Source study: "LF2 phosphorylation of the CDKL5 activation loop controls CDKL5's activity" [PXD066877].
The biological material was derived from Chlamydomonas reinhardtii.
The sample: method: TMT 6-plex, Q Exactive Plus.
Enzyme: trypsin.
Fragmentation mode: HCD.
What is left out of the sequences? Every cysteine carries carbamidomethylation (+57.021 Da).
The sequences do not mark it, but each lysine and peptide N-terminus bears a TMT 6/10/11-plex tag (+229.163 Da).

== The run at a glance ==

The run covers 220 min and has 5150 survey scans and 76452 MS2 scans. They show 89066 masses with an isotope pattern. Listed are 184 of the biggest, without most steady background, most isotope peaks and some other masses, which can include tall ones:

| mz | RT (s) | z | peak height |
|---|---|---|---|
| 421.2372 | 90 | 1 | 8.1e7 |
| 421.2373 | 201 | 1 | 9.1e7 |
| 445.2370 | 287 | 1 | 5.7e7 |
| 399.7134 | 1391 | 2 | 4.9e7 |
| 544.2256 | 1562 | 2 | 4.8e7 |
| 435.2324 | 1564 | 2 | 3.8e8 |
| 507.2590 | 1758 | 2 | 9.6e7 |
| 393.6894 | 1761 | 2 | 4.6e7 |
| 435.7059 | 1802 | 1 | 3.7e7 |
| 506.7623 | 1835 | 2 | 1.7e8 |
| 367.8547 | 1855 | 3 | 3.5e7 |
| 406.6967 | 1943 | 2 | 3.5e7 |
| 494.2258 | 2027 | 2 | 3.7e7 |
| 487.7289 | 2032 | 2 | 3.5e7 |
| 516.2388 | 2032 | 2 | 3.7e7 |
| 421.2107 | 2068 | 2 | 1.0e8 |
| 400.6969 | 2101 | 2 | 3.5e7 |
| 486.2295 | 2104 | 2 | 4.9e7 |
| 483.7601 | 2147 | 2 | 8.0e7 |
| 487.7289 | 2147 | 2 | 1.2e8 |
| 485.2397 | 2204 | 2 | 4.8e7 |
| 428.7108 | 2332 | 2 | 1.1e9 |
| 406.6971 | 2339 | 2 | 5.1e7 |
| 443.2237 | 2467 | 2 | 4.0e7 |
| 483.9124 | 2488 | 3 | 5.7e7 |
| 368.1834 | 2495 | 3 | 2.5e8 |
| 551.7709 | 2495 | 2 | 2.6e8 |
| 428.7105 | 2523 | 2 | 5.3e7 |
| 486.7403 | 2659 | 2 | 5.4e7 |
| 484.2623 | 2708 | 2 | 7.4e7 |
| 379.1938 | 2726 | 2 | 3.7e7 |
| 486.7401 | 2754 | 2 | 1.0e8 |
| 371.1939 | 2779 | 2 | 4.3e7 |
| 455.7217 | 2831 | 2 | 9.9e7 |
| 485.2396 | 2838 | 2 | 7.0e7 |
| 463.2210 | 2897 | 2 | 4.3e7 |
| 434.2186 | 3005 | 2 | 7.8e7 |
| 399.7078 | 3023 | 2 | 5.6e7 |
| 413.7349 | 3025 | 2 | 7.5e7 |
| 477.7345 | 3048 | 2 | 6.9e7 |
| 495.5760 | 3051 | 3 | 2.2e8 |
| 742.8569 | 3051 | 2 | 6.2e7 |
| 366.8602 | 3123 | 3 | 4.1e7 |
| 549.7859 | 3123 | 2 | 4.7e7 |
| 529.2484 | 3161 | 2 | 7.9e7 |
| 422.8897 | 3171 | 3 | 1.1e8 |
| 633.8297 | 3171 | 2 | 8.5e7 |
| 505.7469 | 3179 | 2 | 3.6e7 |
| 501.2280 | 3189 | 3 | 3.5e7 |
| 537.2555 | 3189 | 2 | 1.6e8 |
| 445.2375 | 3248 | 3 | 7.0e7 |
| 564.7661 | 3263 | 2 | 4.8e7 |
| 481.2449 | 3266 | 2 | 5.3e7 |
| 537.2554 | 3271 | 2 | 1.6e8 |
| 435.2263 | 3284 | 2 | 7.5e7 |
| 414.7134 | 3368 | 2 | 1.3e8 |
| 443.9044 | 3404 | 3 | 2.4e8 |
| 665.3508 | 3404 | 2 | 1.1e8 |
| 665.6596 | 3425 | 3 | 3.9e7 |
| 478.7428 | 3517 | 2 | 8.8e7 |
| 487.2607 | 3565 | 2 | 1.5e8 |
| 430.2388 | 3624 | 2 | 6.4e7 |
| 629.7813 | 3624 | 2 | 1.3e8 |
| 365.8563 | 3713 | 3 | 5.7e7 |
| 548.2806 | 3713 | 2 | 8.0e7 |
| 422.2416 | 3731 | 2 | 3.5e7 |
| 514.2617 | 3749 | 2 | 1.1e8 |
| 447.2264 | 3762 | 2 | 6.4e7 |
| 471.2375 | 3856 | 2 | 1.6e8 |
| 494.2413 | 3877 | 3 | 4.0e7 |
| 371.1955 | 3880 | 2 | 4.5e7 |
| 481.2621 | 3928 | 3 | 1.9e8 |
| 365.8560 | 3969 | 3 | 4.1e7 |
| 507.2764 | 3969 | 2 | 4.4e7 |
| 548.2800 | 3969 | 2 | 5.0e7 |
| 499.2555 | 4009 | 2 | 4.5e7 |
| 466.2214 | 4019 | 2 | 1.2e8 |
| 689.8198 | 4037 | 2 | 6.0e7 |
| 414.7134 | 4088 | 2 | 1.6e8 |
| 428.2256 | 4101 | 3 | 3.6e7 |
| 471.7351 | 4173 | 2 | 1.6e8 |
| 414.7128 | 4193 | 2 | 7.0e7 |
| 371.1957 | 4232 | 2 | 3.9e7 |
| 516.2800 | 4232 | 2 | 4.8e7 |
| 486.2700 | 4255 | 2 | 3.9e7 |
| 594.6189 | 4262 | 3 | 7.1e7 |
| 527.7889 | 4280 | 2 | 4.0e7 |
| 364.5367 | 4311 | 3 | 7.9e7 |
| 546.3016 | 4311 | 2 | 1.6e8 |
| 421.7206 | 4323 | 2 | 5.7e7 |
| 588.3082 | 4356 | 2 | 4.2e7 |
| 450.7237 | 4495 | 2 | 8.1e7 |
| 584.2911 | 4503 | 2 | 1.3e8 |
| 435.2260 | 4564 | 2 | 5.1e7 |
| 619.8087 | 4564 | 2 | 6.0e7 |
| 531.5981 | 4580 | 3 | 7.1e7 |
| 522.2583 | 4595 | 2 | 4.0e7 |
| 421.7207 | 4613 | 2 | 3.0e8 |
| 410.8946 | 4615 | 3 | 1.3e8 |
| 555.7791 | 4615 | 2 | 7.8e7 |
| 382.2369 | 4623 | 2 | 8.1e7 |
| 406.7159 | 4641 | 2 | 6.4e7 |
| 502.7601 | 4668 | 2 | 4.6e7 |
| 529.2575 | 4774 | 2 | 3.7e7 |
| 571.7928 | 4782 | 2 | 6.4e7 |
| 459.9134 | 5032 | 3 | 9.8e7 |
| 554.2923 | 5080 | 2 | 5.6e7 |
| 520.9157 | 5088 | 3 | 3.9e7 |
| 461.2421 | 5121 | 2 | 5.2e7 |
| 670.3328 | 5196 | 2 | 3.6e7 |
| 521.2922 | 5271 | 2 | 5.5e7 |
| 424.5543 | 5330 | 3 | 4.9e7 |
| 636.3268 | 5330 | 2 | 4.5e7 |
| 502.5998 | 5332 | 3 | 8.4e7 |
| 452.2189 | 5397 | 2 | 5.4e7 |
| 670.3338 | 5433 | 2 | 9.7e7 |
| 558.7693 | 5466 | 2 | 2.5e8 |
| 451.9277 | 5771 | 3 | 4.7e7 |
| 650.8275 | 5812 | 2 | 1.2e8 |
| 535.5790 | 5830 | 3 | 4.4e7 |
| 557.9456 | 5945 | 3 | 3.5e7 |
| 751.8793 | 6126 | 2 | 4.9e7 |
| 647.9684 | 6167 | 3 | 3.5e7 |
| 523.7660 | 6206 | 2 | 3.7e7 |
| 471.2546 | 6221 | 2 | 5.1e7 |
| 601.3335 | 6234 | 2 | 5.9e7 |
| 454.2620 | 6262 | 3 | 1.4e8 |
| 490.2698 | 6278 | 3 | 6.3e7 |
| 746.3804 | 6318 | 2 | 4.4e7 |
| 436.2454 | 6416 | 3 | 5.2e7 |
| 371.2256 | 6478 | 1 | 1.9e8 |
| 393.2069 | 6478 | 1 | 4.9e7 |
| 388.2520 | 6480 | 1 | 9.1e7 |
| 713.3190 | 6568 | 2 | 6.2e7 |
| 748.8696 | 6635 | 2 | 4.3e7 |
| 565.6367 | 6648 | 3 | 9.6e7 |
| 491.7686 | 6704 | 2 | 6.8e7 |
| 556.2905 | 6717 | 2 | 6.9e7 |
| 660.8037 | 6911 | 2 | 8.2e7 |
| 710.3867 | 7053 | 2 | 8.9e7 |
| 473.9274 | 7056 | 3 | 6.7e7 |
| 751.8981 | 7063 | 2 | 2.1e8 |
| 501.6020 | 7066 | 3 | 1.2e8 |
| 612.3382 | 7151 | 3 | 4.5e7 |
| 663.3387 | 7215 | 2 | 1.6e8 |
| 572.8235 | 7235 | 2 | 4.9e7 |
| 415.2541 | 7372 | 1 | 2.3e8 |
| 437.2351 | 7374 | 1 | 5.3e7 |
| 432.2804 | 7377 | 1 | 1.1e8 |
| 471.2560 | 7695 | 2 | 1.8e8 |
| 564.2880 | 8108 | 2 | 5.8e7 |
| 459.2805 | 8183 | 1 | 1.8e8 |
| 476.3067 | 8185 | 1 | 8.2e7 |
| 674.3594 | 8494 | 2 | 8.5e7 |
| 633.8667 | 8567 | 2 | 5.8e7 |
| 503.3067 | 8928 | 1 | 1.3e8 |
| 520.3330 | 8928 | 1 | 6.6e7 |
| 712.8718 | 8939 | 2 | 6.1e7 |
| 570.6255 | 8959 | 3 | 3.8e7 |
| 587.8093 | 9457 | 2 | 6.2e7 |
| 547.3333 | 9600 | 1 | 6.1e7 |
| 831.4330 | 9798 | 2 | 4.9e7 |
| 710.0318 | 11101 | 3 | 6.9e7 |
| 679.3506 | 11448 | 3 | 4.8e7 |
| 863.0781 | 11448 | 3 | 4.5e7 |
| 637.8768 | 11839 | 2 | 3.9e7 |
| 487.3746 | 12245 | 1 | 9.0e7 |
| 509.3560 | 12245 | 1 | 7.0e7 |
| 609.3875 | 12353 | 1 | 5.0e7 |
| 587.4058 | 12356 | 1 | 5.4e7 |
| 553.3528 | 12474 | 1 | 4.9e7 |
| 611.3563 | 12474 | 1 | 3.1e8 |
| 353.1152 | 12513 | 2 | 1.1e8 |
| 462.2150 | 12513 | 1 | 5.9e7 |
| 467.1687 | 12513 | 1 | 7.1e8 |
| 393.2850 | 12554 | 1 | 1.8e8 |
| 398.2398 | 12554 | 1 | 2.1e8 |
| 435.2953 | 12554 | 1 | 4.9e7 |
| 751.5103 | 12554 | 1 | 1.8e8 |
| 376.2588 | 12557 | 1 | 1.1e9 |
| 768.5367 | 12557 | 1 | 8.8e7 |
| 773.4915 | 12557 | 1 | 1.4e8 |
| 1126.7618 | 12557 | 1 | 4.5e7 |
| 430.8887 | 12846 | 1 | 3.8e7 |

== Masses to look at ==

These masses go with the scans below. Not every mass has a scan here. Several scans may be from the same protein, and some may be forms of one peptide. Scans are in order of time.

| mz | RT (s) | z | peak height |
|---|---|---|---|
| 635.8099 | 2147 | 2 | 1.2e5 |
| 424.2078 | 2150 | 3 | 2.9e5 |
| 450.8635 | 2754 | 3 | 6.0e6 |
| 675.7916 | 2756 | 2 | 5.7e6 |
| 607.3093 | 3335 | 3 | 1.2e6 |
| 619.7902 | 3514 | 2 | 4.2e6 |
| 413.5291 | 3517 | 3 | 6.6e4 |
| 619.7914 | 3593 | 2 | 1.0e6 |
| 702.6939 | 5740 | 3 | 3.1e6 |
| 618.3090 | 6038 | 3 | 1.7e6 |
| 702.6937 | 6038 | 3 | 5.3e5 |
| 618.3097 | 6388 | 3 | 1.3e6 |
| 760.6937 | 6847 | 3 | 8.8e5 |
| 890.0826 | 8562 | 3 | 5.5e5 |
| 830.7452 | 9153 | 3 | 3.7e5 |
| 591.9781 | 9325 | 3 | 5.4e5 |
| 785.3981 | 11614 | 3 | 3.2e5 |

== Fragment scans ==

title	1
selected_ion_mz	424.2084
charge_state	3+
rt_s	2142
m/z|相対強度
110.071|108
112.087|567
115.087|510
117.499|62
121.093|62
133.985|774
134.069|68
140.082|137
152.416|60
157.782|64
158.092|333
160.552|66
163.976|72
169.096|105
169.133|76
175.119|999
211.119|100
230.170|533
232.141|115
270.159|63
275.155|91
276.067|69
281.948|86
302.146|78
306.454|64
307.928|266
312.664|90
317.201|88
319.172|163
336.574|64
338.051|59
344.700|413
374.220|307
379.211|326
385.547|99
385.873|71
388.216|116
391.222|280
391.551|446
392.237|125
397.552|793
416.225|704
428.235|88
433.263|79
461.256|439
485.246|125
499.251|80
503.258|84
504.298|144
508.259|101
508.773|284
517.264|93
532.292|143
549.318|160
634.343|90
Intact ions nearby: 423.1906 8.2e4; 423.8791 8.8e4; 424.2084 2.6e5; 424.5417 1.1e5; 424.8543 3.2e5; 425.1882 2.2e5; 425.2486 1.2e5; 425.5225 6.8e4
Assignments:
  175.12 y1
  232.14 y2
  319.17 y3
  416.23 y4
  317.20 b1
  374.22 b2
  461.26 b3
  532.29 b4
  344.70 b5(2+)
  158.09 y1-NH3
  302.15 y3-NH3
  485.25 y5-H3PO4
  379.21 b6-H3PO4(2+)
  433.26 a3
  504.30 a4
  391.55 parent-H3PO4(3+)
  112.09 Imm-R-NH3
  230.17 cleaved tag
Interpretation: SGSARS[Phospho]PSGR [0.99]
Source protein: Uncharacterized protein (CHLRE_08g367250v5, A0A2K3DGY1)

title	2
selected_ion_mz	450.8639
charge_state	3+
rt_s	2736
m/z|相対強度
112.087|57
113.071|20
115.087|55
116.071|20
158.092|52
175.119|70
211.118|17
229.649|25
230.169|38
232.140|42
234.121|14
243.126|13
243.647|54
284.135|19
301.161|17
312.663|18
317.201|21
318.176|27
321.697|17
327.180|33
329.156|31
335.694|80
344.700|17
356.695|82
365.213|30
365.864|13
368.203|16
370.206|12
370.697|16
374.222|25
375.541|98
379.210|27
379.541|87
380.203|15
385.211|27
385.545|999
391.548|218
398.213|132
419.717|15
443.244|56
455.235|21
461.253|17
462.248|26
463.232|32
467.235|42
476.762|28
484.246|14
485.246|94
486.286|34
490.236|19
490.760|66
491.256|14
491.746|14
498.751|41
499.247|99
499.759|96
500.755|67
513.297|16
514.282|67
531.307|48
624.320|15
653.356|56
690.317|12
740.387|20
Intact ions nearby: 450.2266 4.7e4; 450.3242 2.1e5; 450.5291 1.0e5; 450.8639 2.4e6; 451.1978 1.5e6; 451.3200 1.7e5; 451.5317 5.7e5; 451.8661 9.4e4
Compared with scan 1, this peptide measures about 79.97 Da heavier. Shared peaks include scan 1's b1, b2, y1 and y2.
Assignments:
  175.12 y1
  232.14 y2
  317.20 b1
  374.22 b2
  158.09 y1-NH3
  301.16 y3-H3PO4
  398.21 y4-H3PO4
  485.25 y5-H3PO4
  243.13 y5-H3PO4(2+)
  356.70 y7-H3PO4(2+)
  443.24 b3-H3PO4
  514.28 b4-H3PO4
  335.69 b5-H3PO4(2+)
  379.21 b6-H3PO4(2+)
  112.09 Imm-R-NH3
  230.17 cleaved tag
Interpretation: SGS[Phospho]ARSPS[Phospho]GR [0.85]; or SGSARS[Phospho]PS[Phospho]GR [0.05]
The fragments leave the site open.
Source protein: Uncharacterized protein (CHLRE_08g367250v5, A0A2K3DGY1)

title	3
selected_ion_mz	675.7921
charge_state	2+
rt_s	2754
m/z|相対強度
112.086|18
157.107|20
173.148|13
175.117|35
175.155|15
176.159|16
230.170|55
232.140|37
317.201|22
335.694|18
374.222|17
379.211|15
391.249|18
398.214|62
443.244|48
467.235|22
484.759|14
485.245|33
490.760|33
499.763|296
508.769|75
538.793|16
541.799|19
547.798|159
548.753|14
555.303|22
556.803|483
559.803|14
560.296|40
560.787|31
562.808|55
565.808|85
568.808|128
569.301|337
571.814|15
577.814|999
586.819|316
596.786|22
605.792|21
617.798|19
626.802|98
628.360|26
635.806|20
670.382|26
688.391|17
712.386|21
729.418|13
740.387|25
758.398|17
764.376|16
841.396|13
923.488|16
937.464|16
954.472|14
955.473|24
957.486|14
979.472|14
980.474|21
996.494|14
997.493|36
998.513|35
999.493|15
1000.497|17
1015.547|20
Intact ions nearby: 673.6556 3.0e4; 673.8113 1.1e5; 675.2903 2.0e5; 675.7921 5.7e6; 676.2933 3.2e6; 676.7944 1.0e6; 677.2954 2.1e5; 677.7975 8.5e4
The same neutral mass as scan 2, in a different charge state and at about the same time. Recurring here: that scan's b1, b2, y1 and y2.
Assignments:
  175.12 y1
  232.14 y2
  317.20 b1
  374.22 b2
  157.11 y1-H2O
  398.21 y4-H3PO4
  485.25 y5-H3PO4
  712.39 y7-H3PO4
  443.24 b3-H3PO4
  670.38 b5-H3PO4
  335.69 b5-H3PO4(2+)
  379.21 b6-H3PO4(2+)
  626.80 parent-H3PO4(2+)
  112.09 Imm-R-NH3
  230.17 cleaved tag
Interpretation: SGS[Phospho]ARSPS[Phospho]GR [0.60]; or SGS[Phospho]ARS[Phospho]PSGR [0.30]
The fragments leave the site open.
Source protein: Uncharacterized protein (CHLRE_08g367250v5, A0A2K3DGY1)

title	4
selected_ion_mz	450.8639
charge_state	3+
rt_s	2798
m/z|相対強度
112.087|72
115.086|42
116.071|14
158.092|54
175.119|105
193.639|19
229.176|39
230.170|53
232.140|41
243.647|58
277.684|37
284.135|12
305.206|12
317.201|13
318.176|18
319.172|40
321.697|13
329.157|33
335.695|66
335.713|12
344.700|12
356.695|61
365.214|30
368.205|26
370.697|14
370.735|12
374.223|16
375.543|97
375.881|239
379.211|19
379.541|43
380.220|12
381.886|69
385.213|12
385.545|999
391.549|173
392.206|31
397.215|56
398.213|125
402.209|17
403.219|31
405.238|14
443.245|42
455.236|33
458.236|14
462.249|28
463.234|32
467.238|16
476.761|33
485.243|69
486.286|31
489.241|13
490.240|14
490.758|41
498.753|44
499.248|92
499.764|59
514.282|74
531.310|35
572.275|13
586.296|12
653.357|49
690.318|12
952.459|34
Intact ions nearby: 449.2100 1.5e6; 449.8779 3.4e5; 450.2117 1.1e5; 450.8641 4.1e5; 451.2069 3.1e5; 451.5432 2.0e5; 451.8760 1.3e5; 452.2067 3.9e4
The same precursor as scan 2. A modification may sit on another residue here, which would move the fragments between the two sites. The peaks in common include scan 2's b1, b2, y1 and y2.
Assignments:
  175.12 y1
  232.14 y2
  319.17 y3
  317.20 b1
  374.22 b2
  158.09 y1-NH3
  398.21 y4-H2O
  485.24 y5-H3PO4
  356.70 y7-H3PO4(2+)
  443.25 b3-H3PO4
  514.28 b4-H3PO4
  335.70 b5-H3PO4(2+)
  112.09 Imm-R-NH3
  230.17 cleaved tag
Interpretation: SGS[Phospho]ARS[Phospho]PSGR [0.65]; or SGS[Phospho]ARSPS[Phospho]GR [0.35]
The fragments leave the site open.
Source protein: Uncharacterized protein (CHLRE_08g367250v5, A0A2K3DGY1)

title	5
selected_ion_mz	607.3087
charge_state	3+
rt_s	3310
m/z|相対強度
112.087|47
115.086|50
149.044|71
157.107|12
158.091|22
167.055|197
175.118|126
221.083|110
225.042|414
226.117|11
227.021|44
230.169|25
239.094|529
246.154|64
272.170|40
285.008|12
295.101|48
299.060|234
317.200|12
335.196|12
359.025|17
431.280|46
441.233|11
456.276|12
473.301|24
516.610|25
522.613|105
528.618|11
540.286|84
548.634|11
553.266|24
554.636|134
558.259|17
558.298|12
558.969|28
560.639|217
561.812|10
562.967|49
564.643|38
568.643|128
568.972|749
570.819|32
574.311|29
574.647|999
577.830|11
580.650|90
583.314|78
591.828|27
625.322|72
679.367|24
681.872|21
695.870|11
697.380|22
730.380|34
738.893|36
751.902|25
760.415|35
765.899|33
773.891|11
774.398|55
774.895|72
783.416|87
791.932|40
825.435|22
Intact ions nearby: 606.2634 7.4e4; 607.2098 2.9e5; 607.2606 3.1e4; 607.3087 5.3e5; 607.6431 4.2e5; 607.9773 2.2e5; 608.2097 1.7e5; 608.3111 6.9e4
Assignments:
  175.12 y1
  246.15 y2
  558.30 y5
  317.20 b1
  473.30 b2
  157.11 y1-H2O
  158.09 y1-NH3
  540.29 y5-H2O
  783.42 y7-H3PO4
  625.32 y13-H3PO4(2+)
  456.28 b2-NH3
  697.38 b5-NH3
  825.44 b7-NH3
  738.89 b13-H3PO4(2+)
  574.65 parent-H3PO4(3+)
  226.12 internal AGP
  112.09 Imm-R-NH3
  230.17 cleaved tag
Interpretation: SRPGSAGPS[Phospho]RPQSAR [0.50]; or SRPGSAGPSRPQS[Phospho]AR [0.35]
The fragments leave the site open.
Source protein: Uncharacterized protein (CHLRE_08g367250v5, A0A2K3DGY1)

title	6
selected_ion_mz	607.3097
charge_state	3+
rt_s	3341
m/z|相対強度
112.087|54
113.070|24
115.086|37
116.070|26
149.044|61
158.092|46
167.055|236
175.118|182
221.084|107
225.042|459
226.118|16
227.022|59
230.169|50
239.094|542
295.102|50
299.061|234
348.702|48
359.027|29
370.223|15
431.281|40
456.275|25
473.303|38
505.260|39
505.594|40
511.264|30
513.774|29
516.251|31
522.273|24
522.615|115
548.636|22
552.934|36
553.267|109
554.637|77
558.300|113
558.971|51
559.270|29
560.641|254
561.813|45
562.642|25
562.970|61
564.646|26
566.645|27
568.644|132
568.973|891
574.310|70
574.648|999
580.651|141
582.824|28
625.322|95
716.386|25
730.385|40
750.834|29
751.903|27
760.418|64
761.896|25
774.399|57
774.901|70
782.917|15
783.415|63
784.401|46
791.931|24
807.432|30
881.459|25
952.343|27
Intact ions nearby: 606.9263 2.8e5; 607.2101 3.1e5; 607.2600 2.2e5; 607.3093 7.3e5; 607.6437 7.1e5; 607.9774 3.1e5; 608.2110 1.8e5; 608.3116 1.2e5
Assignments:
  175.12 y1
  558.30 y5
  513.77 y10(2+)
  473.30 b2
  158.09 y1-NH3
  783.42 y7-H2O
  784.40 y7-NH3
  881.46 y8-NH3
  505.26 y10-NH3(2+)
  625.32 y13-H3PO4(2+)
  456.28 b2-NH3
  348.70 b5-H3PO4(2+)
  582.82 b10-H3PO4(2+)
  574.65 parent-H3PO4(3+)
  226.12 internal AGP
  112.09 Imm-R-NH3
  230.17 cleaved tag
Interpretation: SRPGS[Phospho]AGPSRPQSAR [0.90]
Source protein: Uncharacterized protein (CHLRE_08g367250v5, A0A2K3DGY1)

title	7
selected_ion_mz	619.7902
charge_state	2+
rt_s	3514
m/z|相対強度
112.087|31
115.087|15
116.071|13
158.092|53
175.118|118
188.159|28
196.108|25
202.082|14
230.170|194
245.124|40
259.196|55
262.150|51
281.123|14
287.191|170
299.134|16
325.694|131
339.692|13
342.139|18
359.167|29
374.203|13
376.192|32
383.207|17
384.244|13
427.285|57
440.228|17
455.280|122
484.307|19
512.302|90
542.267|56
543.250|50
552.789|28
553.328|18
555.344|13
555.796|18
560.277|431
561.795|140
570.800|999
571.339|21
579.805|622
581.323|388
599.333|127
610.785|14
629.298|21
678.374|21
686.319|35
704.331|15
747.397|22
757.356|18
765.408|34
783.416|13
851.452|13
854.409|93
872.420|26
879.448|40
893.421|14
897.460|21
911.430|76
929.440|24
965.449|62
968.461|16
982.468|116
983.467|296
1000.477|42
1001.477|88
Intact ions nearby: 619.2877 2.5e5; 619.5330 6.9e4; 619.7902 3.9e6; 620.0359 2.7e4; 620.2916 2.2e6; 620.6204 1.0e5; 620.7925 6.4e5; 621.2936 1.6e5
Assignments:
  175.12 y1
  262.15 y2
  376.19 y3
  560.28 y5
  287.19 b1
  384.24 b2
  455.28 b3
  512.30 b4
  158.09 y1-NH3
  245.12 y2-NH3
  359.17 y3-NH3
  542.27 y5-H2O
  543.25 y5-NH3
  629.30 y6-H3PO4
  686.32 y7-H3PO4
  757.36 y8-H3PO4
  854.41 y9-H3PO4
  581.32 b5-H3PO4
  678.37 b6-H3PO4
  765.41 b7-H3PO4
  879.45 b8-H3PO4
  259.20 a1
  427.29 a3
  484.31 a4
  570.80 parent-H3PO4(2+)
  610.79 parent-H2O(2+)
  202.08 internal SN
  281.12 internal PSN-H2O
  299.13 internal PSN
  112.09 Imm-R-NH3
  230.17 cleaved tag
Interpretation: GPAGS[Phospho]PSNSR [0.99]
Source protein: Uncharacterized protein (CHLRE_08g367250v5, A0A2K3DGY1)

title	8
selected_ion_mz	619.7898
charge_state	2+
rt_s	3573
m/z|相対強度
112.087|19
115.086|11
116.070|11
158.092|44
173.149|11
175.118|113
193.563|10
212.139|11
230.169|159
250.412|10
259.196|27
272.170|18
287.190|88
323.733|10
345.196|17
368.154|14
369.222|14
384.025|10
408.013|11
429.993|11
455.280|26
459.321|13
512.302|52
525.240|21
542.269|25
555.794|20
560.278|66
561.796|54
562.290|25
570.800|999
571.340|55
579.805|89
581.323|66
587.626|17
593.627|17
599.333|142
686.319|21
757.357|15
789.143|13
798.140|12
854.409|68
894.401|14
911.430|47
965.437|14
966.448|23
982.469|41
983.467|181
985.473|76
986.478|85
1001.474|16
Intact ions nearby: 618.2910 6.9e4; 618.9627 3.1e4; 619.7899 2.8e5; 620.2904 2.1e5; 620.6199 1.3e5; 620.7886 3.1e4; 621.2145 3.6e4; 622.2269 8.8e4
The same precursor as scan 7. Recurring here: that scan's b1, b3, b4, y1 and y5.
Assignments:
  175.12 y1
  560.28 y5
  287.19 b1
  455.28 b3
  512.30 b4
  158.09 y1-NH3
  542.27 y5-H2O
  686.32 y7-H3PO4
  757.36 y8-H3PO4
  854.41 y9-H3PO4
  581.32 b5-H3PO4
  259.20 a1
  570.80 parent-H3PO4(2+)
  112.09 Imm-R-NH3
  230.17 cleaved tag
Interpretation: GPAGS[Phospho]PSNSR [0.50]; or GPAGSPSNS[Phospho]R [0.25]; or GPAGSPS[Phospho]NSR [0.20]
The fragments leave the site open.
Source protein: Uncharacterized protein (CHLRE_08g367250v5, A0A2K3DGY1)

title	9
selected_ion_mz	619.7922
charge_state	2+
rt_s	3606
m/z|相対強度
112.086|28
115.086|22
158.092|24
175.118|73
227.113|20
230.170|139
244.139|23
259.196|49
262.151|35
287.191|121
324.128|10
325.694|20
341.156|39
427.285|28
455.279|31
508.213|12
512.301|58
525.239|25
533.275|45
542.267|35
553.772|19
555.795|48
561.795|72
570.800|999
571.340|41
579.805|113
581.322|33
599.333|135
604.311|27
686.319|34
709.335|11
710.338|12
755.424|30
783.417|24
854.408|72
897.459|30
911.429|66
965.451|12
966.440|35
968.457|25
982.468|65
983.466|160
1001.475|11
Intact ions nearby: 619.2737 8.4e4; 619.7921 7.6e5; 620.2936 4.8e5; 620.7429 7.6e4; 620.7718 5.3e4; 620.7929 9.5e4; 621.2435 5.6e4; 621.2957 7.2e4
The same precursor as scan 7, but 2 min later. A modification may sit on another residue here, which would move the fragments between the two sites. The peaks in common include that scan's b1, b3, b4 and y1.
Assignments:
  175.12 y1
  287.19 b1
  455.28 b3
  512.30 b4
  599.33 b5
  783.42 b7
  897.46 b8
  158.09 y1-NH3
  244.14 y2-H3PO4
  542.27 y5-H3PO4
  686.32 y7-H3PO4
  854.41 y9-H3PO4
  581.32 b5-H2O
  259.20 a1
  427.29 a3
  571.34 a5
  755.42 a7
  570.80 parent-H3PO4(2+)
  112.09 Imm-R-NH3
  230.17 cleaved tag
Interpretation: GPAGSPSNS[Phospho]R [0.95]
Source protein: Uncharacterized protein (CHLRE_08g367250v5, A0A2K3DGY1)

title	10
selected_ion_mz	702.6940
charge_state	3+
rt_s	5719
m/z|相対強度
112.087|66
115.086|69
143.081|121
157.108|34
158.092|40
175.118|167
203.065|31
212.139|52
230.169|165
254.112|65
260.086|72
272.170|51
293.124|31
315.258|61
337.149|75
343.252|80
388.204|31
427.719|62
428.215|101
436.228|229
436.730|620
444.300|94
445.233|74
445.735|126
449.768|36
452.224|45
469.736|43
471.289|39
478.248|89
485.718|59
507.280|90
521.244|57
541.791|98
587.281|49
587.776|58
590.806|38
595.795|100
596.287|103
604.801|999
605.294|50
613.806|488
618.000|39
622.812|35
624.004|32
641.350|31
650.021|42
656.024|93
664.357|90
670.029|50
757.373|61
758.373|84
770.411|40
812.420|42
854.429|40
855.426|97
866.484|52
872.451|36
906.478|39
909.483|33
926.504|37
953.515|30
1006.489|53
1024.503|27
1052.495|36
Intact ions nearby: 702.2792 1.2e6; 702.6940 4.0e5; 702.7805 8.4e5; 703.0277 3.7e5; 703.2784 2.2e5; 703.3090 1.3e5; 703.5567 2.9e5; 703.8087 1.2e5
Assignments:
  175.12 y1
  272.17 y2
  926.50 y9
  343.25 b1
  444.30 b2
  449.77 b7(2+)
  507.28 b8(2+)
  157.11 y1-H2O
  158.09 y1-NH3
  909.48 y9-NH3
  541.79 b9-H3PO4(2+)
  315.26 a1
  670.03 parent-H3PO4(3+)
  112.09 Imm-R-NH3
  230.17 cleaved tag
Interpretation: LTPGSGRDS[Phospho]PTAASARPR [0.85]
Source protein: Uncharacterized protein (CHLRE_08g367250v5, A0A2K3DGY1)

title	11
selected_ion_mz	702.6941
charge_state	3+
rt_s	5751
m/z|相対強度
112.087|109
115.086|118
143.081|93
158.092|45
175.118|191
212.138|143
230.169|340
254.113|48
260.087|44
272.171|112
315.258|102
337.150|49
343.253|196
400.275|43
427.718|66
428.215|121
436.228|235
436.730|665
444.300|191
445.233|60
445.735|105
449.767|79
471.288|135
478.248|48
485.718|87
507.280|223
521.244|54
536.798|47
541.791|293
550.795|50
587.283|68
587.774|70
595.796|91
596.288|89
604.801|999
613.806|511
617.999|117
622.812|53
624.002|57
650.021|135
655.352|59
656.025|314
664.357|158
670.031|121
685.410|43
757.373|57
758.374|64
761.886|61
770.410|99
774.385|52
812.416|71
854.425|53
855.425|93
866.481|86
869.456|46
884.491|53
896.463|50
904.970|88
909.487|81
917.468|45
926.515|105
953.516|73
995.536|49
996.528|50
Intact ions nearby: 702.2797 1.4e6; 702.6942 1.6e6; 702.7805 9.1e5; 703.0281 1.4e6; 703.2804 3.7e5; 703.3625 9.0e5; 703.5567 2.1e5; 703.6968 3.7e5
Same precursor as scan 10. Shared peaks include scan 10's b1, b2, b7(2+), b8(2+), y1, y2 and y9.
Assignments:
  175.12 y1
  272.17 y2
  926.52 y9
  343.25 b1
  444.30 b2
  685.41 b5
  449.77 b7(2+)
  507.28 b8(2+)
  158.09 y1-NH3
  909.49 y9-NH3
  995.54 b8-H2O
  996.53 b8-NH3
  541.79 b9-H3PO4(2+)
  315.26 a1
  670.03 parent-H3PO4(3+)
  428.22 internal PTAAS
  112.09 Imm-R-NH3
  230.17 cleaved tag
Interpretation: LTPGSGRDS[Phospho]PTAASARPR [0.90]
Source protein: Uncharacterized protein (CHLRE_08g367250v5, A0A2K3DGY1)

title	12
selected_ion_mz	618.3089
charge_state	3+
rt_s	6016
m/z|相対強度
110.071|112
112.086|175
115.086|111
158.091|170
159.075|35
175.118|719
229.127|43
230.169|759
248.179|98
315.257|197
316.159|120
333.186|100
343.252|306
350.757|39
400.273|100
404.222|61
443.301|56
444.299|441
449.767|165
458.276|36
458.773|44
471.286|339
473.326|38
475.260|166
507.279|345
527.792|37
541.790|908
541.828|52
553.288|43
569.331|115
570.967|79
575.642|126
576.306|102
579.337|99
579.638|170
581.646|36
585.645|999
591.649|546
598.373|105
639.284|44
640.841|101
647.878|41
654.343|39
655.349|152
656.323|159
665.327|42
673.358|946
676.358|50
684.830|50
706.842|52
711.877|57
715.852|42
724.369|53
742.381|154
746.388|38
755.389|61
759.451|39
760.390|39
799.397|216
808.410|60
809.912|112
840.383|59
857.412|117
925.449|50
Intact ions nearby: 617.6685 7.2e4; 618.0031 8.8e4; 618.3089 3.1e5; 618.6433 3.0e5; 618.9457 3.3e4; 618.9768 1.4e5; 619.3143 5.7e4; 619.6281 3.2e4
Compared with scan 10, this peptide measures about 253.16 Da lighter. The peaks in common include scan 10's b1, b2, b7(2+), b8(2+) and y1. Shifted by that mass: scan 10's y9 to 673.36 (y7 here).
Assignments:
  175.12 y1
  333.19 y3
  404.22 y4
  475.26 y5
  576.31 y6
  673.36 y7
  343.25 b1
  444.30 b2
  598.37 b4
  449.77 b7(2+)
  507.28 b8(2+)
  158.09 y1-NH3
  229.13 y2-NH3
  316.16 y3-NH3
  655.35 y7-H2O
  742.38 y8-H3PO4
  857.41 y9-H3PO4
  656.32 y14-H3PO4(2+)
  706.84 y15-H3PO4(2+)
  541.79 b9-H3PO4(2+)
  640.84 b11-H3PO4(2+)
  676.36 b12-H3PO4(2+)
  711.88 b13-H3PO4(2+)
  755.39 b14-H3PO4(2+)
  315.26 a1
  585.65 parent-H3PO4(3+)
  159.08 internal AS
  112.09 Imm-R-NH3
  230.17 cleaved tag
Interpretation: LTPGSGRDS[Phospho]PTAASAR [0.99]
Source protein: Uncharacterized protein (CHLRE_08g367250v5, A0A2K3DGY1)

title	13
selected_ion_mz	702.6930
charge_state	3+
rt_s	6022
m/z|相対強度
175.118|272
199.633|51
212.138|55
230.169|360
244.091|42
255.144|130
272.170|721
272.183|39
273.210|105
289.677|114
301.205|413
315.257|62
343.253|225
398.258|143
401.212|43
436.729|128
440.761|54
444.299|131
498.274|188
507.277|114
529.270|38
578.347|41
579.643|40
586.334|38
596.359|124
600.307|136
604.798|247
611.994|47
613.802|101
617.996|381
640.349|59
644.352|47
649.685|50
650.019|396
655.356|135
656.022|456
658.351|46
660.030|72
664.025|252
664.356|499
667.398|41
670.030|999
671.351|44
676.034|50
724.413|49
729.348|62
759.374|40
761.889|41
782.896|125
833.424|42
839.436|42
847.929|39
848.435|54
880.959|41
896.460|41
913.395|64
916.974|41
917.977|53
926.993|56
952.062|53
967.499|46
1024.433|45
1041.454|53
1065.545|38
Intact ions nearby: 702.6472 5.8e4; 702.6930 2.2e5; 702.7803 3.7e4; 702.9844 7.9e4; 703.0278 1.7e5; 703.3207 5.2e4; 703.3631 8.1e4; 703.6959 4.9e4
The same precursor as scan 10, but 5 min later. A modification may sit on another residue here, which would move the fragments between the two sites. Shared peaks include that scan's b1, b2, y1 and y2.
Assignments:
  175.12 y1
  272.17 y2
  586.33 y5
  507.28 y10(2+)
  671.35 y13(2+)
  343.25 b1
  444.30 b2
  255.14 y2-NH3
  640.35 y6-NH3
  782.90 y16-H3PO4(2+)
  833.42 y17-H3PO4(2+)
  667.40 b5-H3PO4
  724.41 b6-H3PO4
  440.76 b7-H3PO4(2+)
  498.27 b8-H3PO4(2+)
  315.26 a1
  670.03 parent-H3PO4(3+)
  230.17 cleaved tag
Interpretation: LTPGS[Phospho]GRDSPTAASARPR [0.90]; or LTPGSGRDS[Phospho]PTAASARPR [0.10]
The fragments leave the site open.
Source protein: Uncharacterized protein (CHLRE_08g367250v5, A0A2K3DGY1)

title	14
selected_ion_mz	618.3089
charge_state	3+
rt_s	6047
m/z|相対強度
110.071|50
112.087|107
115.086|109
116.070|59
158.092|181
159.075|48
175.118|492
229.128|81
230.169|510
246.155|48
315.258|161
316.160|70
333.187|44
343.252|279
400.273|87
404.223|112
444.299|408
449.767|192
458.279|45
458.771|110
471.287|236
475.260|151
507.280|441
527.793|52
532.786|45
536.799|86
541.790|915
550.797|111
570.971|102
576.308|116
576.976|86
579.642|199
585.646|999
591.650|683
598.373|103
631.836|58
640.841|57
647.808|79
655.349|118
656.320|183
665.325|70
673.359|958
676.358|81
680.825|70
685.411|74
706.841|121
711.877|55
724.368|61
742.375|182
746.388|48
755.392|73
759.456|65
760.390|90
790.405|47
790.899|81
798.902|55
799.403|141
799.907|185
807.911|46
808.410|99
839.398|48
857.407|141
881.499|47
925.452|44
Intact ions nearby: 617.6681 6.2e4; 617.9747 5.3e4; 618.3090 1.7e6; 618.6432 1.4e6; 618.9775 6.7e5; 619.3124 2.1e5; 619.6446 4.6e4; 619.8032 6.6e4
The same precursor as scan 12. The peaks in common include that scan's b7(2+), b8(2+), y1, y3, y4, y5, y6 and y7.
Assignments:
  175.12 y1
  246.16 y2
  333.19 y3
  404.22 y4
  475.26 y5
  576.31 y6
  673.36 y7
  343.25 b1
  444.30 b2
  598.37 b4
  685.41 b5
  449.77 b7(2+)
  507.28 b8(2+)
  158.09 y1-NH3
  229.13 y2-NH3
  316.16 y3-NH3
  655.35 y7-H2O
  742.38 y8-H3PO4
  857.41 y9-H3PO4
  656.32 y14-H3PO4(2+)
  706.84 y15-H3PO4(2+)
  881.50 b7-NH3
  541.79 b9-H3PO4(2+)
  640.84 b11-H3PO4(2+)
  680.83 b11-H2O(2+)
  676.36 b12-H3PO4(2+)
  711.88 b13-H3PO4(2+)
  755.39 b14-H3PO4(2+)
  315.26 a1
  585.65 parent-H3PO4(3+)
  159.08 internal AS
  112.09 Imm-R-NH3
  230.17 cleaved tag
Interpretation: LTPGSGRDS[Phospho]PTAASAR [0.99]
Source protein: Uncharacterized protein (CHLRE_08g367250v5, A0A2K3DGY1)

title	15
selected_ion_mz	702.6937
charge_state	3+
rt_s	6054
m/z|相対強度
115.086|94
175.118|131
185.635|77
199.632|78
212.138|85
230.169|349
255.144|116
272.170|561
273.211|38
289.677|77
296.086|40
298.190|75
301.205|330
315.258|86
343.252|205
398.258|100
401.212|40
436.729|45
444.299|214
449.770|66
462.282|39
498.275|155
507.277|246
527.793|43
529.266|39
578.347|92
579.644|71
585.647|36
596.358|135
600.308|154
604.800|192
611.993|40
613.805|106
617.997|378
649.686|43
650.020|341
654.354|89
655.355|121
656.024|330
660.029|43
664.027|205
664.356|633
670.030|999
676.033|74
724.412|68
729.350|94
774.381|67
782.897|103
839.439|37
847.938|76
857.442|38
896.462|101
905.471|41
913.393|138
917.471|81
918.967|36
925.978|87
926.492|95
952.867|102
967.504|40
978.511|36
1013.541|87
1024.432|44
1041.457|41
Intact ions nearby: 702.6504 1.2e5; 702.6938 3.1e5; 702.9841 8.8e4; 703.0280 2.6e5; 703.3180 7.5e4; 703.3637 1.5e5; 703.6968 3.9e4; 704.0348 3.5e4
Assignments:
  175.12 y1
  272.17 y2
  343.25 b1
  444.30 b2
  449.77 b7(2+)
  1013.54 b8
  507.28 b8(2+)
  255.14 y2-NH3
  782.90 y16-H3PO4(2+)
  724.41 b6-H2O
  498.28 b8-H2O(2+)
  315.26 a1
  670.03 parent-H3PO4(3+)
  230.17 cleaved tag
Interpretation: LTPGSGRDS[Phospho]PTAASARPR [0.30]; or LTPGSGRDSPTAAS[Phospho]ARPR [0.30]; or LTPGS[Phospho]GRDSPTAASARPR [0.20]; or LTPGSGRDSPT[Phospho]AASARPR [0.10]
The fragments leave the site open.
Source protein: Uncharacterized protein (CHLRE_08g367250v5, A0A2K3DGY1)

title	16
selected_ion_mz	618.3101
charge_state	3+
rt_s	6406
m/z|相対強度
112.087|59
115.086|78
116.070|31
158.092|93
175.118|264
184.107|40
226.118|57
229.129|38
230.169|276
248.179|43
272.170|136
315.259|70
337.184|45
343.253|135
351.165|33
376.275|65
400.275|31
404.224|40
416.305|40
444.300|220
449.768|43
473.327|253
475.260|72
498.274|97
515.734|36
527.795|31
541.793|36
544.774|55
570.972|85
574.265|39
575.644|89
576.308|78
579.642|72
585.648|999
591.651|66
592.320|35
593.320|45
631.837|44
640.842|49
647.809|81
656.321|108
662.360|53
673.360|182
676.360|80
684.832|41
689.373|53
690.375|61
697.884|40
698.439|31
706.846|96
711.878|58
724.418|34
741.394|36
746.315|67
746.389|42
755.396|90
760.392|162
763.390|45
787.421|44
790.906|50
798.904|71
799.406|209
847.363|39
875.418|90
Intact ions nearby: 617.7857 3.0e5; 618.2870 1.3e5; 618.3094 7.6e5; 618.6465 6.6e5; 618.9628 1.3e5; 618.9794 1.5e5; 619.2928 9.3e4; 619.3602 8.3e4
The same precursor as scan 12, but 7 min later. A modification may sit on another residue here, which would move the fragments between the two sites. Recurring here: scan 12's b1, b2, y1, y4, y5, y6 and y7.
Assignments:
  175.12 y1
  404.22 y4
  475.26 y5
  576.31 y6
  673.36 y7
  337.18 y7(2+)
  760.39 y8
  875.42 y9
  544.77 y11(2+)
  343.25 b1
  444.30 b2
  158.09 y1-NH3
  229.13 y2-NH3
  656.32 y14-H3PO4(2+)
  706.85 y15-H3PO4(2+)
  724.42 b6-H3PO4
  498.27 b8-H3PO4(2+)
  541.79 b9-H3PO4(2+)
  640.84 b11-H3PO4(2+)
  676.36 b12-H3PO4(2+)
  711.88 b13-H3PO4(2+)
  755.40 b14-H3PO4(2+)
  790.91 b15-H3PO4(2+)
  315.26 a1
  416.31 a2
  585.65 parent-H3PO4(3+)
  112.09 Imm-R-NH3
  230.17 cleaved tag
Interpretation: LTPGS[Phospho]GRDSPTAASAR [0.99]
Source protein: Uncharacterized protein (CHLRE_08g367250v5, A0A2K3DGY1)

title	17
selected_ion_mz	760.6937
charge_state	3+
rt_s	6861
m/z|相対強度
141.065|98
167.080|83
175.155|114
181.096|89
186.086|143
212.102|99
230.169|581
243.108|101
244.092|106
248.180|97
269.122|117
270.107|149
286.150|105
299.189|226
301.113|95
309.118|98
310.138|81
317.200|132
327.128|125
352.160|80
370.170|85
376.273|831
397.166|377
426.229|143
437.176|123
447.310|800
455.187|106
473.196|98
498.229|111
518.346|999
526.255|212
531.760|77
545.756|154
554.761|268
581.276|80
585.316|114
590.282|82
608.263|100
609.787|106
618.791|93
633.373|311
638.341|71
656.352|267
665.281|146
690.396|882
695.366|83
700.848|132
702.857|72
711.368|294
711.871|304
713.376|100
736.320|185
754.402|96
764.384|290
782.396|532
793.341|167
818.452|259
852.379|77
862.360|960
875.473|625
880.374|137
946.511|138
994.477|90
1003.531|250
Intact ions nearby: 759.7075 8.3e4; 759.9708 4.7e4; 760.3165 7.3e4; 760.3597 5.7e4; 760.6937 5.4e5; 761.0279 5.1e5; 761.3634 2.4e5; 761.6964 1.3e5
Assignments:
  376.27 y1
  447.31 y2
  518.35 y3
  633.37 y4
  690.40 y5
  818.45 y7
  875.47 y8
  946.51 y9
  1003.53 y10
  700.85 y15(2+)
  397.17 b1
  608.26 b4
  665.28 b5
  736.32 b6
  793.34 b7
  880.37 b8
  638.34 b6-H3PO4
  695.37 b7-H3PO4
  782.40 b8-H3PO4
  862.36 b8-H2O
  994.48 b10-H3PO4
  852.38 a8
  186.09 internal GGA
  212.10 internal PGG
  243.11 internal GGGA
  244.09 internal AGD
  269.12 internal PGGG
  270.11 internal PN[Deamidated]G
  301.11 internal N[Deamidated]GGA
  327.13 internal PN[Deamidated]GG
  455.19 internal PN[Deamidated]GGAG
  230.17 cleaved tag
Interpretation: S[Phospho]PGGGAGSPN[Deamidated]GGAGAGGAGDAAK [0.90]
Source protein: Uncharacterized protein (CHLRE_08g367250v5, A0A2K3DGY1)

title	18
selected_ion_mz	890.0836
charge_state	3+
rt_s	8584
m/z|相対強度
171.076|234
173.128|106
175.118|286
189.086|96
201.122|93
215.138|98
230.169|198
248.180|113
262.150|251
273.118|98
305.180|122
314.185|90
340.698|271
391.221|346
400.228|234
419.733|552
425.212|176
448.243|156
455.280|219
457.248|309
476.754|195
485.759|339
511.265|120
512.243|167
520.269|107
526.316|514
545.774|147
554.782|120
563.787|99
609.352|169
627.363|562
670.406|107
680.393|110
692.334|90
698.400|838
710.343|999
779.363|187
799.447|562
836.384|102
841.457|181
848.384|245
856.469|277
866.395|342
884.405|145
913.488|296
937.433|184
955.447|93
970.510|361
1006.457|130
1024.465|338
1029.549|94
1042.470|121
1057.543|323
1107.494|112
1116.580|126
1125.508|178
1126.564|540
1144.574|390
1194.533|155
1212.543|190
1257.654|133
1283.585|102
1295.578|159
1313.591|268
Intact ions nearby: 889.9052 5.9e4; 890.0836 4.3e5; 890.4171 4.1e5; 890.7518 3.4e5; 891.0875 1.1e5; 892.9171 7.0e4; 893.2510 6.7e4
Assignments:
  175.12 y1
  262.15 y2
  425.21 y3
  512.24 y4
  710.34 y6
  455.28 b3
  526.32 b4
  627.36 b5
  698.40 b6
  799.45 b7
  856.47 b8
  913.49 b9
  970.51 b10
  1057.54 b11
  1144.57 b12
  1257.65 b13
  692.33 y6-H2O
  779.36 y7-H3PO4
  866.40 y8-H3PO4
  937.43 y9-H3PO4
  1024.47 y10-H3PO4
  1125.51 y11-H3PO4
  1212.54 y12-H3PO4
  1313.59 y13-H3PO4
  609.35 b5-H2O
  680.39 b6-H2O
  1126.56 b12-H2O
  670.41 a6
  1029.55 a11
  1116.58 a12
  884.41 parent-NH3(3+)
  171.08 internal TS-H2O
  173.13 internal SI-CO
  189.09 internal TS
  201.12 internal SI
  215.14 internal IT
  273.12 internal TGGG
  230.17 cleaved tag
Interpretation: GPAATATGGGSSITSTSASS[Phospho]PTSYSR [0.85]; or GPAATATGGGSSITST[Phospho]SASSPTSYSR [0.05]; or GPAATATGGGSSITSTS[Phospho]ASSPTSYSR [0.05]
The fragments leave the site open.
Source protein: Uncharacterized protein (CHLRE_08g367250v5, A0A2K3DGY1)

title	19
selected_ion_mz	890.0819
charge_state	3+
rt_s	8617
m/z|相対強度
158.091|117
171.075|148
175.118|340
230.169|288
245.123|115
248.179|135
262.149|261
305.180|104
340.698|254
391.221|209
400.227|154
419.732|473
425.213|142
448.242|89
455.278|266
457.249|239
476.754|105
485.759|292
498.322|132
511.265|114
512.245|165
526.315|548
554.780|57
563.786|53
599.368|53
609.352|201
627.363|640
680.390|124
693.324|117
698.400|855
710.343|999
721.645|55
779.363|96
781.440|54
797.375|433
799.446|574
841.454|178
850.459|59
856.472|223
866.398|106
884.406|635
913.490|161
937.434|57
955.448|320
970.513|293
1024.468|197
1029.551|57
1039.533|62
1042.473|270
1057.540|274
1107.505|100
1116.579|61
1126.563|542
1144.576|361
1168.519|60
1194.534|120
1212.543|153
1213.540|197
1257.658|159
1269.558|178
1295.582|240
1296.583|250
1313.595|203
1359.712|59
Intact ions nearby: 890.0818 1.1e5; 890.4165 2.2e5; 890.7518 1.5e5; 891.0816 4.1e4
Assignments:
  175.12 y1
  262.15 y2
  425.21 y3
  512.25 y4
  710.34 y6
  797.38 y7
  884.41 y8
  955.45 y9
  1042.47 y10
  455.28 b3
  526.32 b4
  627.36 b5
  698.40 b6
  799.45 b7
  856.47 b8
  913.49 b9
  970.51 b10
  1057.54 b11
  1144.58 b12
  1257.66 b13
  158.09 y1-NH3
  245.12 y2-NH3
  779.36 y7-H2O
  866.40 y8-H2O
  937.43 y9-H2O
  1024.47 y10-H2O
  1212.54 y12-H3PO4
  1313.60 y13-H3PO4
  609.35 b5-H2O
  680.39 b6-H2O
  781.44 b7-H2O
  1039.53 b11-H2O
  1126.56 b12-H2O
  498.32 a4
  599.37 a5
  1029.55 a11
  1116.58 a12
  230.17 cleaved tag
  1213.54 y12-H3PO4+i
Interpretation: GPAATATGGGSSITST[Phospho]SASSPTSYSR [0.45]; or GPAATATGGGSSITS[Phospho]TSASSPTSYSR [0.35]; or GPAATATGGGSSITSTS[Phospho]ASSPTSYSR [0.20]
The fragments leave the site open.
Source protein: Uncharacterized protein (CHLRE_08g367250v5, A0A2K3DGY1)

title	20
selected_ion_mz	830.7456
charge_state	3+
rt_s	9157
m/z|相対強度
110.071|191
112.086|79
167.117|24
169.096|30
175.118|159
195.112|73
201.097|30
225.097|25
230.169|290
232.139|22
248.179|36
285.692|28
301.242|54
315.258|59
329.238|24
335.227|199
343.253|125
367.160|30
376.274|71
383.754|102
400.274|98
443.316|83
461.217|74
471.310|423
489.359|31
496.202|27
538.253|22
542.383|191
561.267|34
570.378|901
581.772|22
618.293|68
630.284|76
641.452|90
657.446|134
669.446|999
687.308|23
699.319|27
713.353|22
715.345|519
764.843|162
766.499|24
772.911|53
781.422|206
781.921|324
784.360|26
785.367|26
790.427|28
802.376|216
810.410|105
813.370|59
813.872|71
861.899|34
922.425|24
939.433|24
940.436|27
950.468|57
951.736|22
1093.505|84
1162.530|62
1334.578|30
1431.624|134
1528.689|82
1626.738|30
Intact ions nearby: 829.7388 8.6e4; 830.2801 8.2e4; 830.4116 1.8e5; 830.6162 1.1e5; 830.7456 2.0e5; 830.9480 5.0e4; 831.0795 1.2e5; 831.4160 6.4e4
Assignments:
  175.12 y1
  232.14 y2
  561.27 y7
  618.29 y8
  715.35 y9
  802.38 y10
  939.43 y11
  1093.51 y13
  343.25 b1
  471.31 b2
  570.38 b3
  669.45 b4
  766.50 b5
  784.36 y10-H2O
  461.22 y11-H2O(2+)
  538.25 y13-H2O(2+)
  1162.53 y14-H3PO4
  581.77 y14-H3PO4(2+)
  1334.58 y16-H3PO4
  1431.62 y17-H3PO4
  1528.69 y18-H3PO4
  764.84 y18-H3PO4(2+)
  813.37 y19-H3PO4(2+)
  861.90 y20-H3PO4(2+)
  315.26 a1
  443.32 a2
  542.38 a3
  641.45 a4
  167.12 internal PP-CO
  195.11 internal PP
  225.10 internal HS
  367.16 internal PPGD
  110.07 Imm-H
  112.09 Imm-R-NH3
  230.17 cleaved tag
  785.37 y10-H2O+i
  813.87 y19-H3PO4(2+)+i
  940.44 y11+i
Interpretation: LQVVPPPPGDS[Phospho]PGHSPGGGASGGR as its M+1 isotope [0.99]
Source protein: Uncharacterized protein (CHLRE_08g367250v5, A0A2K3DGY1)

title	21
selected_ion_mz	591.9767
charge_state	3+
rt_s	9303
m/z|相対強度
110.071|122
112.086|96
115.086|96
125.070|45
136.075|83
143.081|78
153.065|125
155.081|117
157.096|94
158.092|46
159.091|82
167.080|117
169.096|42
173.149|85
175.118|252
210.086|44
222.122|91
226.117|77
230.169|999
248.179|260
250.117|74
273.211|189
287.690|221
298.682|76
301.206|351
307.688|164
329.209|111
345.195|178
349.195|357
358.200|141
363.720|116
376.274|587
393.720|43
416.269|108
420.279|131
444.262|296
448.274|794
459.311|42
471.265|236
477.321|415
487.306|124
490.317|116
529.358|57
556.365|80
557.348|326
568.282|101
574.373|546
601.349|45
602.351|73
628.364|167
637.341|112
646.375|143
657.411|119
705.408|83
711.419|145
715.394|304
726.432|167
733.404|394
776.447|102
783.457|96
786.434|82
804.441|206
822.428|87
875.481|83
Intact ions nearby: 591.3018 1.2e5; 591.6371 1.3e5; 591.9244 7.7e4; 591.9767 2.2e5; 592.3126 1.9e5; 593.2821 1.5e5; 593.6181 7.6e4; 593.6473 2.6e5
Assignments:
  376.27 y1
  477.32 y2
  574.37 y3
  287.69 y3(2+)
  301.21 b1
  448.27 b2
  646.38 b4
  733.40 b5
  804.44 b6
  875.48 b7
  459.31 y2-H2O
  556.37 y3-H2O
  557.35 y3-NH3
  657.41 y4-H3PO4
  329.21 y4-H3PO4(2+)
  628.36 b4-H2O
  715.39 b5-H2O
  786.43 b6-H2O
  273.21 a1
  420.28 a2
  705.41 a5
  776.45 a6
  115.09 internal AA-CO
  143.08 internal AA
  230.17 cleaved tag
Interpretation: AFPTSAAGST[Phospho]PTK [0.90]; or AFPTSAAGS[Phospho]TPTK [0.10]
The fragments leave the site open.
Source protein: Uncharacterized protein (CHLRE_08g367250v5, A0A2K3DGY1)

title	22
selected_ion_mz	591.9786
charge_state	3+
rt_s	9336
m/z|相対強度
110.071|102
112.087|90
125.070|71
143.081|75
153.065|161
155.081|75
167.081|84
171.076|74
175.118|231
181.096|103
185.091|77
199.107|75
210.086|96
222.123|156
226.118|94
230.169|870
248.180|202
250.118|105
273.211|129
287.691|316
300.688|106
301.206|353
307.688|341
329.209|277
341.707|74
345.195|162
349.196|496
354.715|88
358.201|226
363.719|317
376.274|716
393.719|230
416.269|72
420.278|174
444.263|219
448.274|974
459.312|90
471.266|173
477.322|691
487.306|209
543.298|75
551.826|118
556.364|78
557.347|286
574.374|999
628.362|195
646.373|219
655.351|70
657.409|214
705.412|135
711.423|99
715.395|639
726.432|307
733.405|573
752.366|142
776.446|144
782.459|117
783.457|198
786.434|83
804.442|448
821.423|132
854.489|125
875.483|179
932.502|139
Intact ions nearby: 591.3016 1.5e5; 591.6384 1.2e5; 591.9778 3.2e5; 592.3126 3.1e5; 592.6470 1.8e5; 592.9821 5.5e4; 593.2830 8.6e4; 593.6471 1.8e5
Same precursor as scan 21. Recurring here: that scan's b4, b5, b6, b7, y1, y2, y3 and y3(2+).
Assignments:
  376.27 y1
  477.32 y2
  574.37 y3
  287.69 y3(2+)
  301.21 b1
  448.27 b2
  646.37 b4
  733.41 b5
  804.44 b6
  875.48 b7
  932.50 b8
  459.31 y2-H2O
  556.36 y3-H2O
  557.35 y3-NH3
  657.41 y4-H3PO4
  329.21 y4-H3PO4(2+)
  628.36 b4-H2O
  715.40 b5-H2O
  786.43 b6-H2O
  273.21 a1
  420.28 a2
  705.41 a5
  776.45 a6
  143.08 internal AA
  181.10 internal PT-H2O
  199.11 internal PT
  230.17 cleaved tag
Interpretation: AFPTSAAGST[Phospho]PTK [0.95]
Source protein: Uncharacterized protein (CHLRE_08g367250v5, A0A2K3DGY1)

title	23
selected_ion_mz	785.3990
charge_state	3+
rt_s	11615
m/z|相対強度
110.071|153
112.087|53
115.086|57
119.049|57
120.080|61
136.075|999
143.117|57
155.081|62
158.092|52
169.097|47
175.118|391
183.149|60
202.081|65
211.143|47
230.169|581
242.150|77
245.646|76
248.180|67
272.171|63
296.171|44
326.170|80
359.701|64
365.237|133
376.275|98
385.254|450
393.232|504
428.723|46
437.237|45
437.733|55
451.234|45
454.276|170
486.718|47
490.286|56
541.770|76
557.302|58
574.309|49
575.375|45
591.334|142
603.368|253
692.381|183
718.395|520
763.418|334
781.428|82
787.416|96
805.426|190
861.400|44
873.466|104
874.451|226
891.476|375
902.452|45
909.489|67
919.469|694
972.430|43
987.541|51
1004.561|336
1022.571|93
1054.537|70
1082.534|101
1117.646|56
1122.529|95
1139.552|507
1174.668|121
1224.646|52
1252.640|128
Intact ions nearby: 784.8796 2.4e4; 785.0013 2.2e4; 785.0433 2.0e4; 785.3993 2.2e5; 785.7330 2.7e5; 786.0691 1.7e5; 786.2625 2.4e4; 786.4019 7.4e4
Assignments:
  175.12 y1
  385.25 y3
  861.40 y7
  393.23 b1
  490.29 b2
  603.37 b3
  718.40 b4
  805.43 b5
  919.47 b6
  1082.53 b7
  1139.55 b8
  1252.64 b9
  158.09 y1-NH3
  454.28 y4-H3PO4
  591.33 y5-H3PO4
  296.17 y5-H3PO4(2+)
  692.38 y6-H3PO4
  763.42 y7-H3PO4
  891.48 y8-H3PO4
  972.43 y8-NH3
  486.72 y8-NH3(2+)
  1004.56 y9-H3PO4
  1117.65 y10-H3PO4
  1174.67 y11-H3PO4
  787.42 b5-H2O
  1122.53 b8-NH3
  365.24 a1
  575.38 a3
  1054.54 a7
  1224.65 a9
  183.15 internal PL-CO
  202.08 internal SN
  211.14 internal PL
  242.15 internal IQ
  326.17 internal PLD
  110.07 Imm-H
  112.09 Imm-R-NH3
  136.08 Imm-Y
  230.17 cleaved tag
Interpretation: YPLDSNYGIIQATHS[Phospho]PLR [0.99]
Source protein: Uncharacterized protein (CHLRE_08g367250v5, A0A2K3DGY1)

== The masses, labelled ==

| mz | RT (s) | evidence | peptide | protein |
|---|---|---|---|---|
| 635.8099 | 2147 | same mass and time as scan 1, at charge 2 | SGSARS[Phospho]PSGR | Uncharacterized protein (A0A2K3DGY1) |
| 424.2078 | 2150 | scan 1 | SGSARS[Phospho]PSGR | Uncharacterized protein (A0A2K3DGY1) |
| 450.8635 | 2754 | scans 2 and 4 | SGS[Phospho]ARSPS[Phospho]GR (site uncertain) | Uncharacterized protein (A0A2K3DGY1) |
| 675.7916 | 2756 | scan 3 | SGS[Phospho]ARSPS[Phospho]GR (site uncertain) | Uncharacterized protein (A0A2K3DGY1) |
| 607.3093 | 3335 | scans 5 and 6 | SRPGS[Phospho]AGPSRPQSAR | Uncharacterized protein (A0A2K3DGY1) |
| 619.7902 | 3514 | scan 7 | GPAGS[Phospho]PSNSR | Uncharacterized protein (A0A2K3DGY1) |
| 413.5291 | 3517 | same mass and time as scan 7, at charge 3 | GPAGS[Phospho]PSNSR | Uncharacterized protein (A0A2K3DGY1) |
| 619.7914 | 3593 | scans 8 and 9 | GPAGSPSNS[Phospho]R | Uncharacterized protein (A0A2K3DGY1) |
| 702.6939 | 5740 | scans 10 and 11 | LTPGSGRDS[Phospho]PTAASARPR | Uncharacterized protein (A0A2K3DGY1) |
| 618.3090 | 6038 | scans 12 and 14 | LTPGSGRDS[Phospho]PTAASAR | Uncharacterized protein (A0A2K3DGY1) |
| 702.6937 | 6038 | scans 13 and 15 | LTPGS[Phospho]GRDSPTAASARPR (site uncertain) | Uncharacterized protein (A0A2K3DGY1) |
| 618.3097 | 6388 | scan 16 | LTPGS[Phospho]GRDSPTAASAR | Uncharacterized protein (A0A2K3DGY1) |
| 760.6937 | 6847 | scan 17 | S[Phospho]PGGGAGSPN[Deamidated]GGAGAGGAGDAAK | Uncharacterized protein (A0A2K3DGY1) |
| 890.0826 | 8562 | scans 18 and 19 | GPAATATGGGSSITSTSASS[Phospho]PTSYSR (site uncertain) | Uncharacterized protein (A0A2K3DGY1) |
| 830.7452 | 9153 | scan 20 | LQVVPPPPGDS[Phospho]PGHSPGGGASGGR as its M+1 isotope | Uncharacterized protein (A0A2K3DGY1) |
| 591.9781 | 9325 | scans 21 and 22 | AFPTSAAGST[Phospho]PTK | Uncharacterized protein (A0A2K3DGY1) |
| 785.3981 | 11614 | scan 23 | YPLDSNYGIIQATHS[Phospho]PLR | Uncharacterized protein (A0A2K3DGY1) |

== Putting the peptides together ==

- Scans 1, 2, 3, 4, 5, 6, 7, 8, 9, 10, 11, 12, 13, 14, 15, 16, 17, 18, 19, 20, 21, 22 and 23: 10 peptides of Uncharacterized protein (CHLRE_08g367250v5, A0A2K3DGY1). These scans cover residues 4-55, 660-669, 730-742, 753-775, 906-920, 1011-1028 and 1051-1076 of its 1631 residues.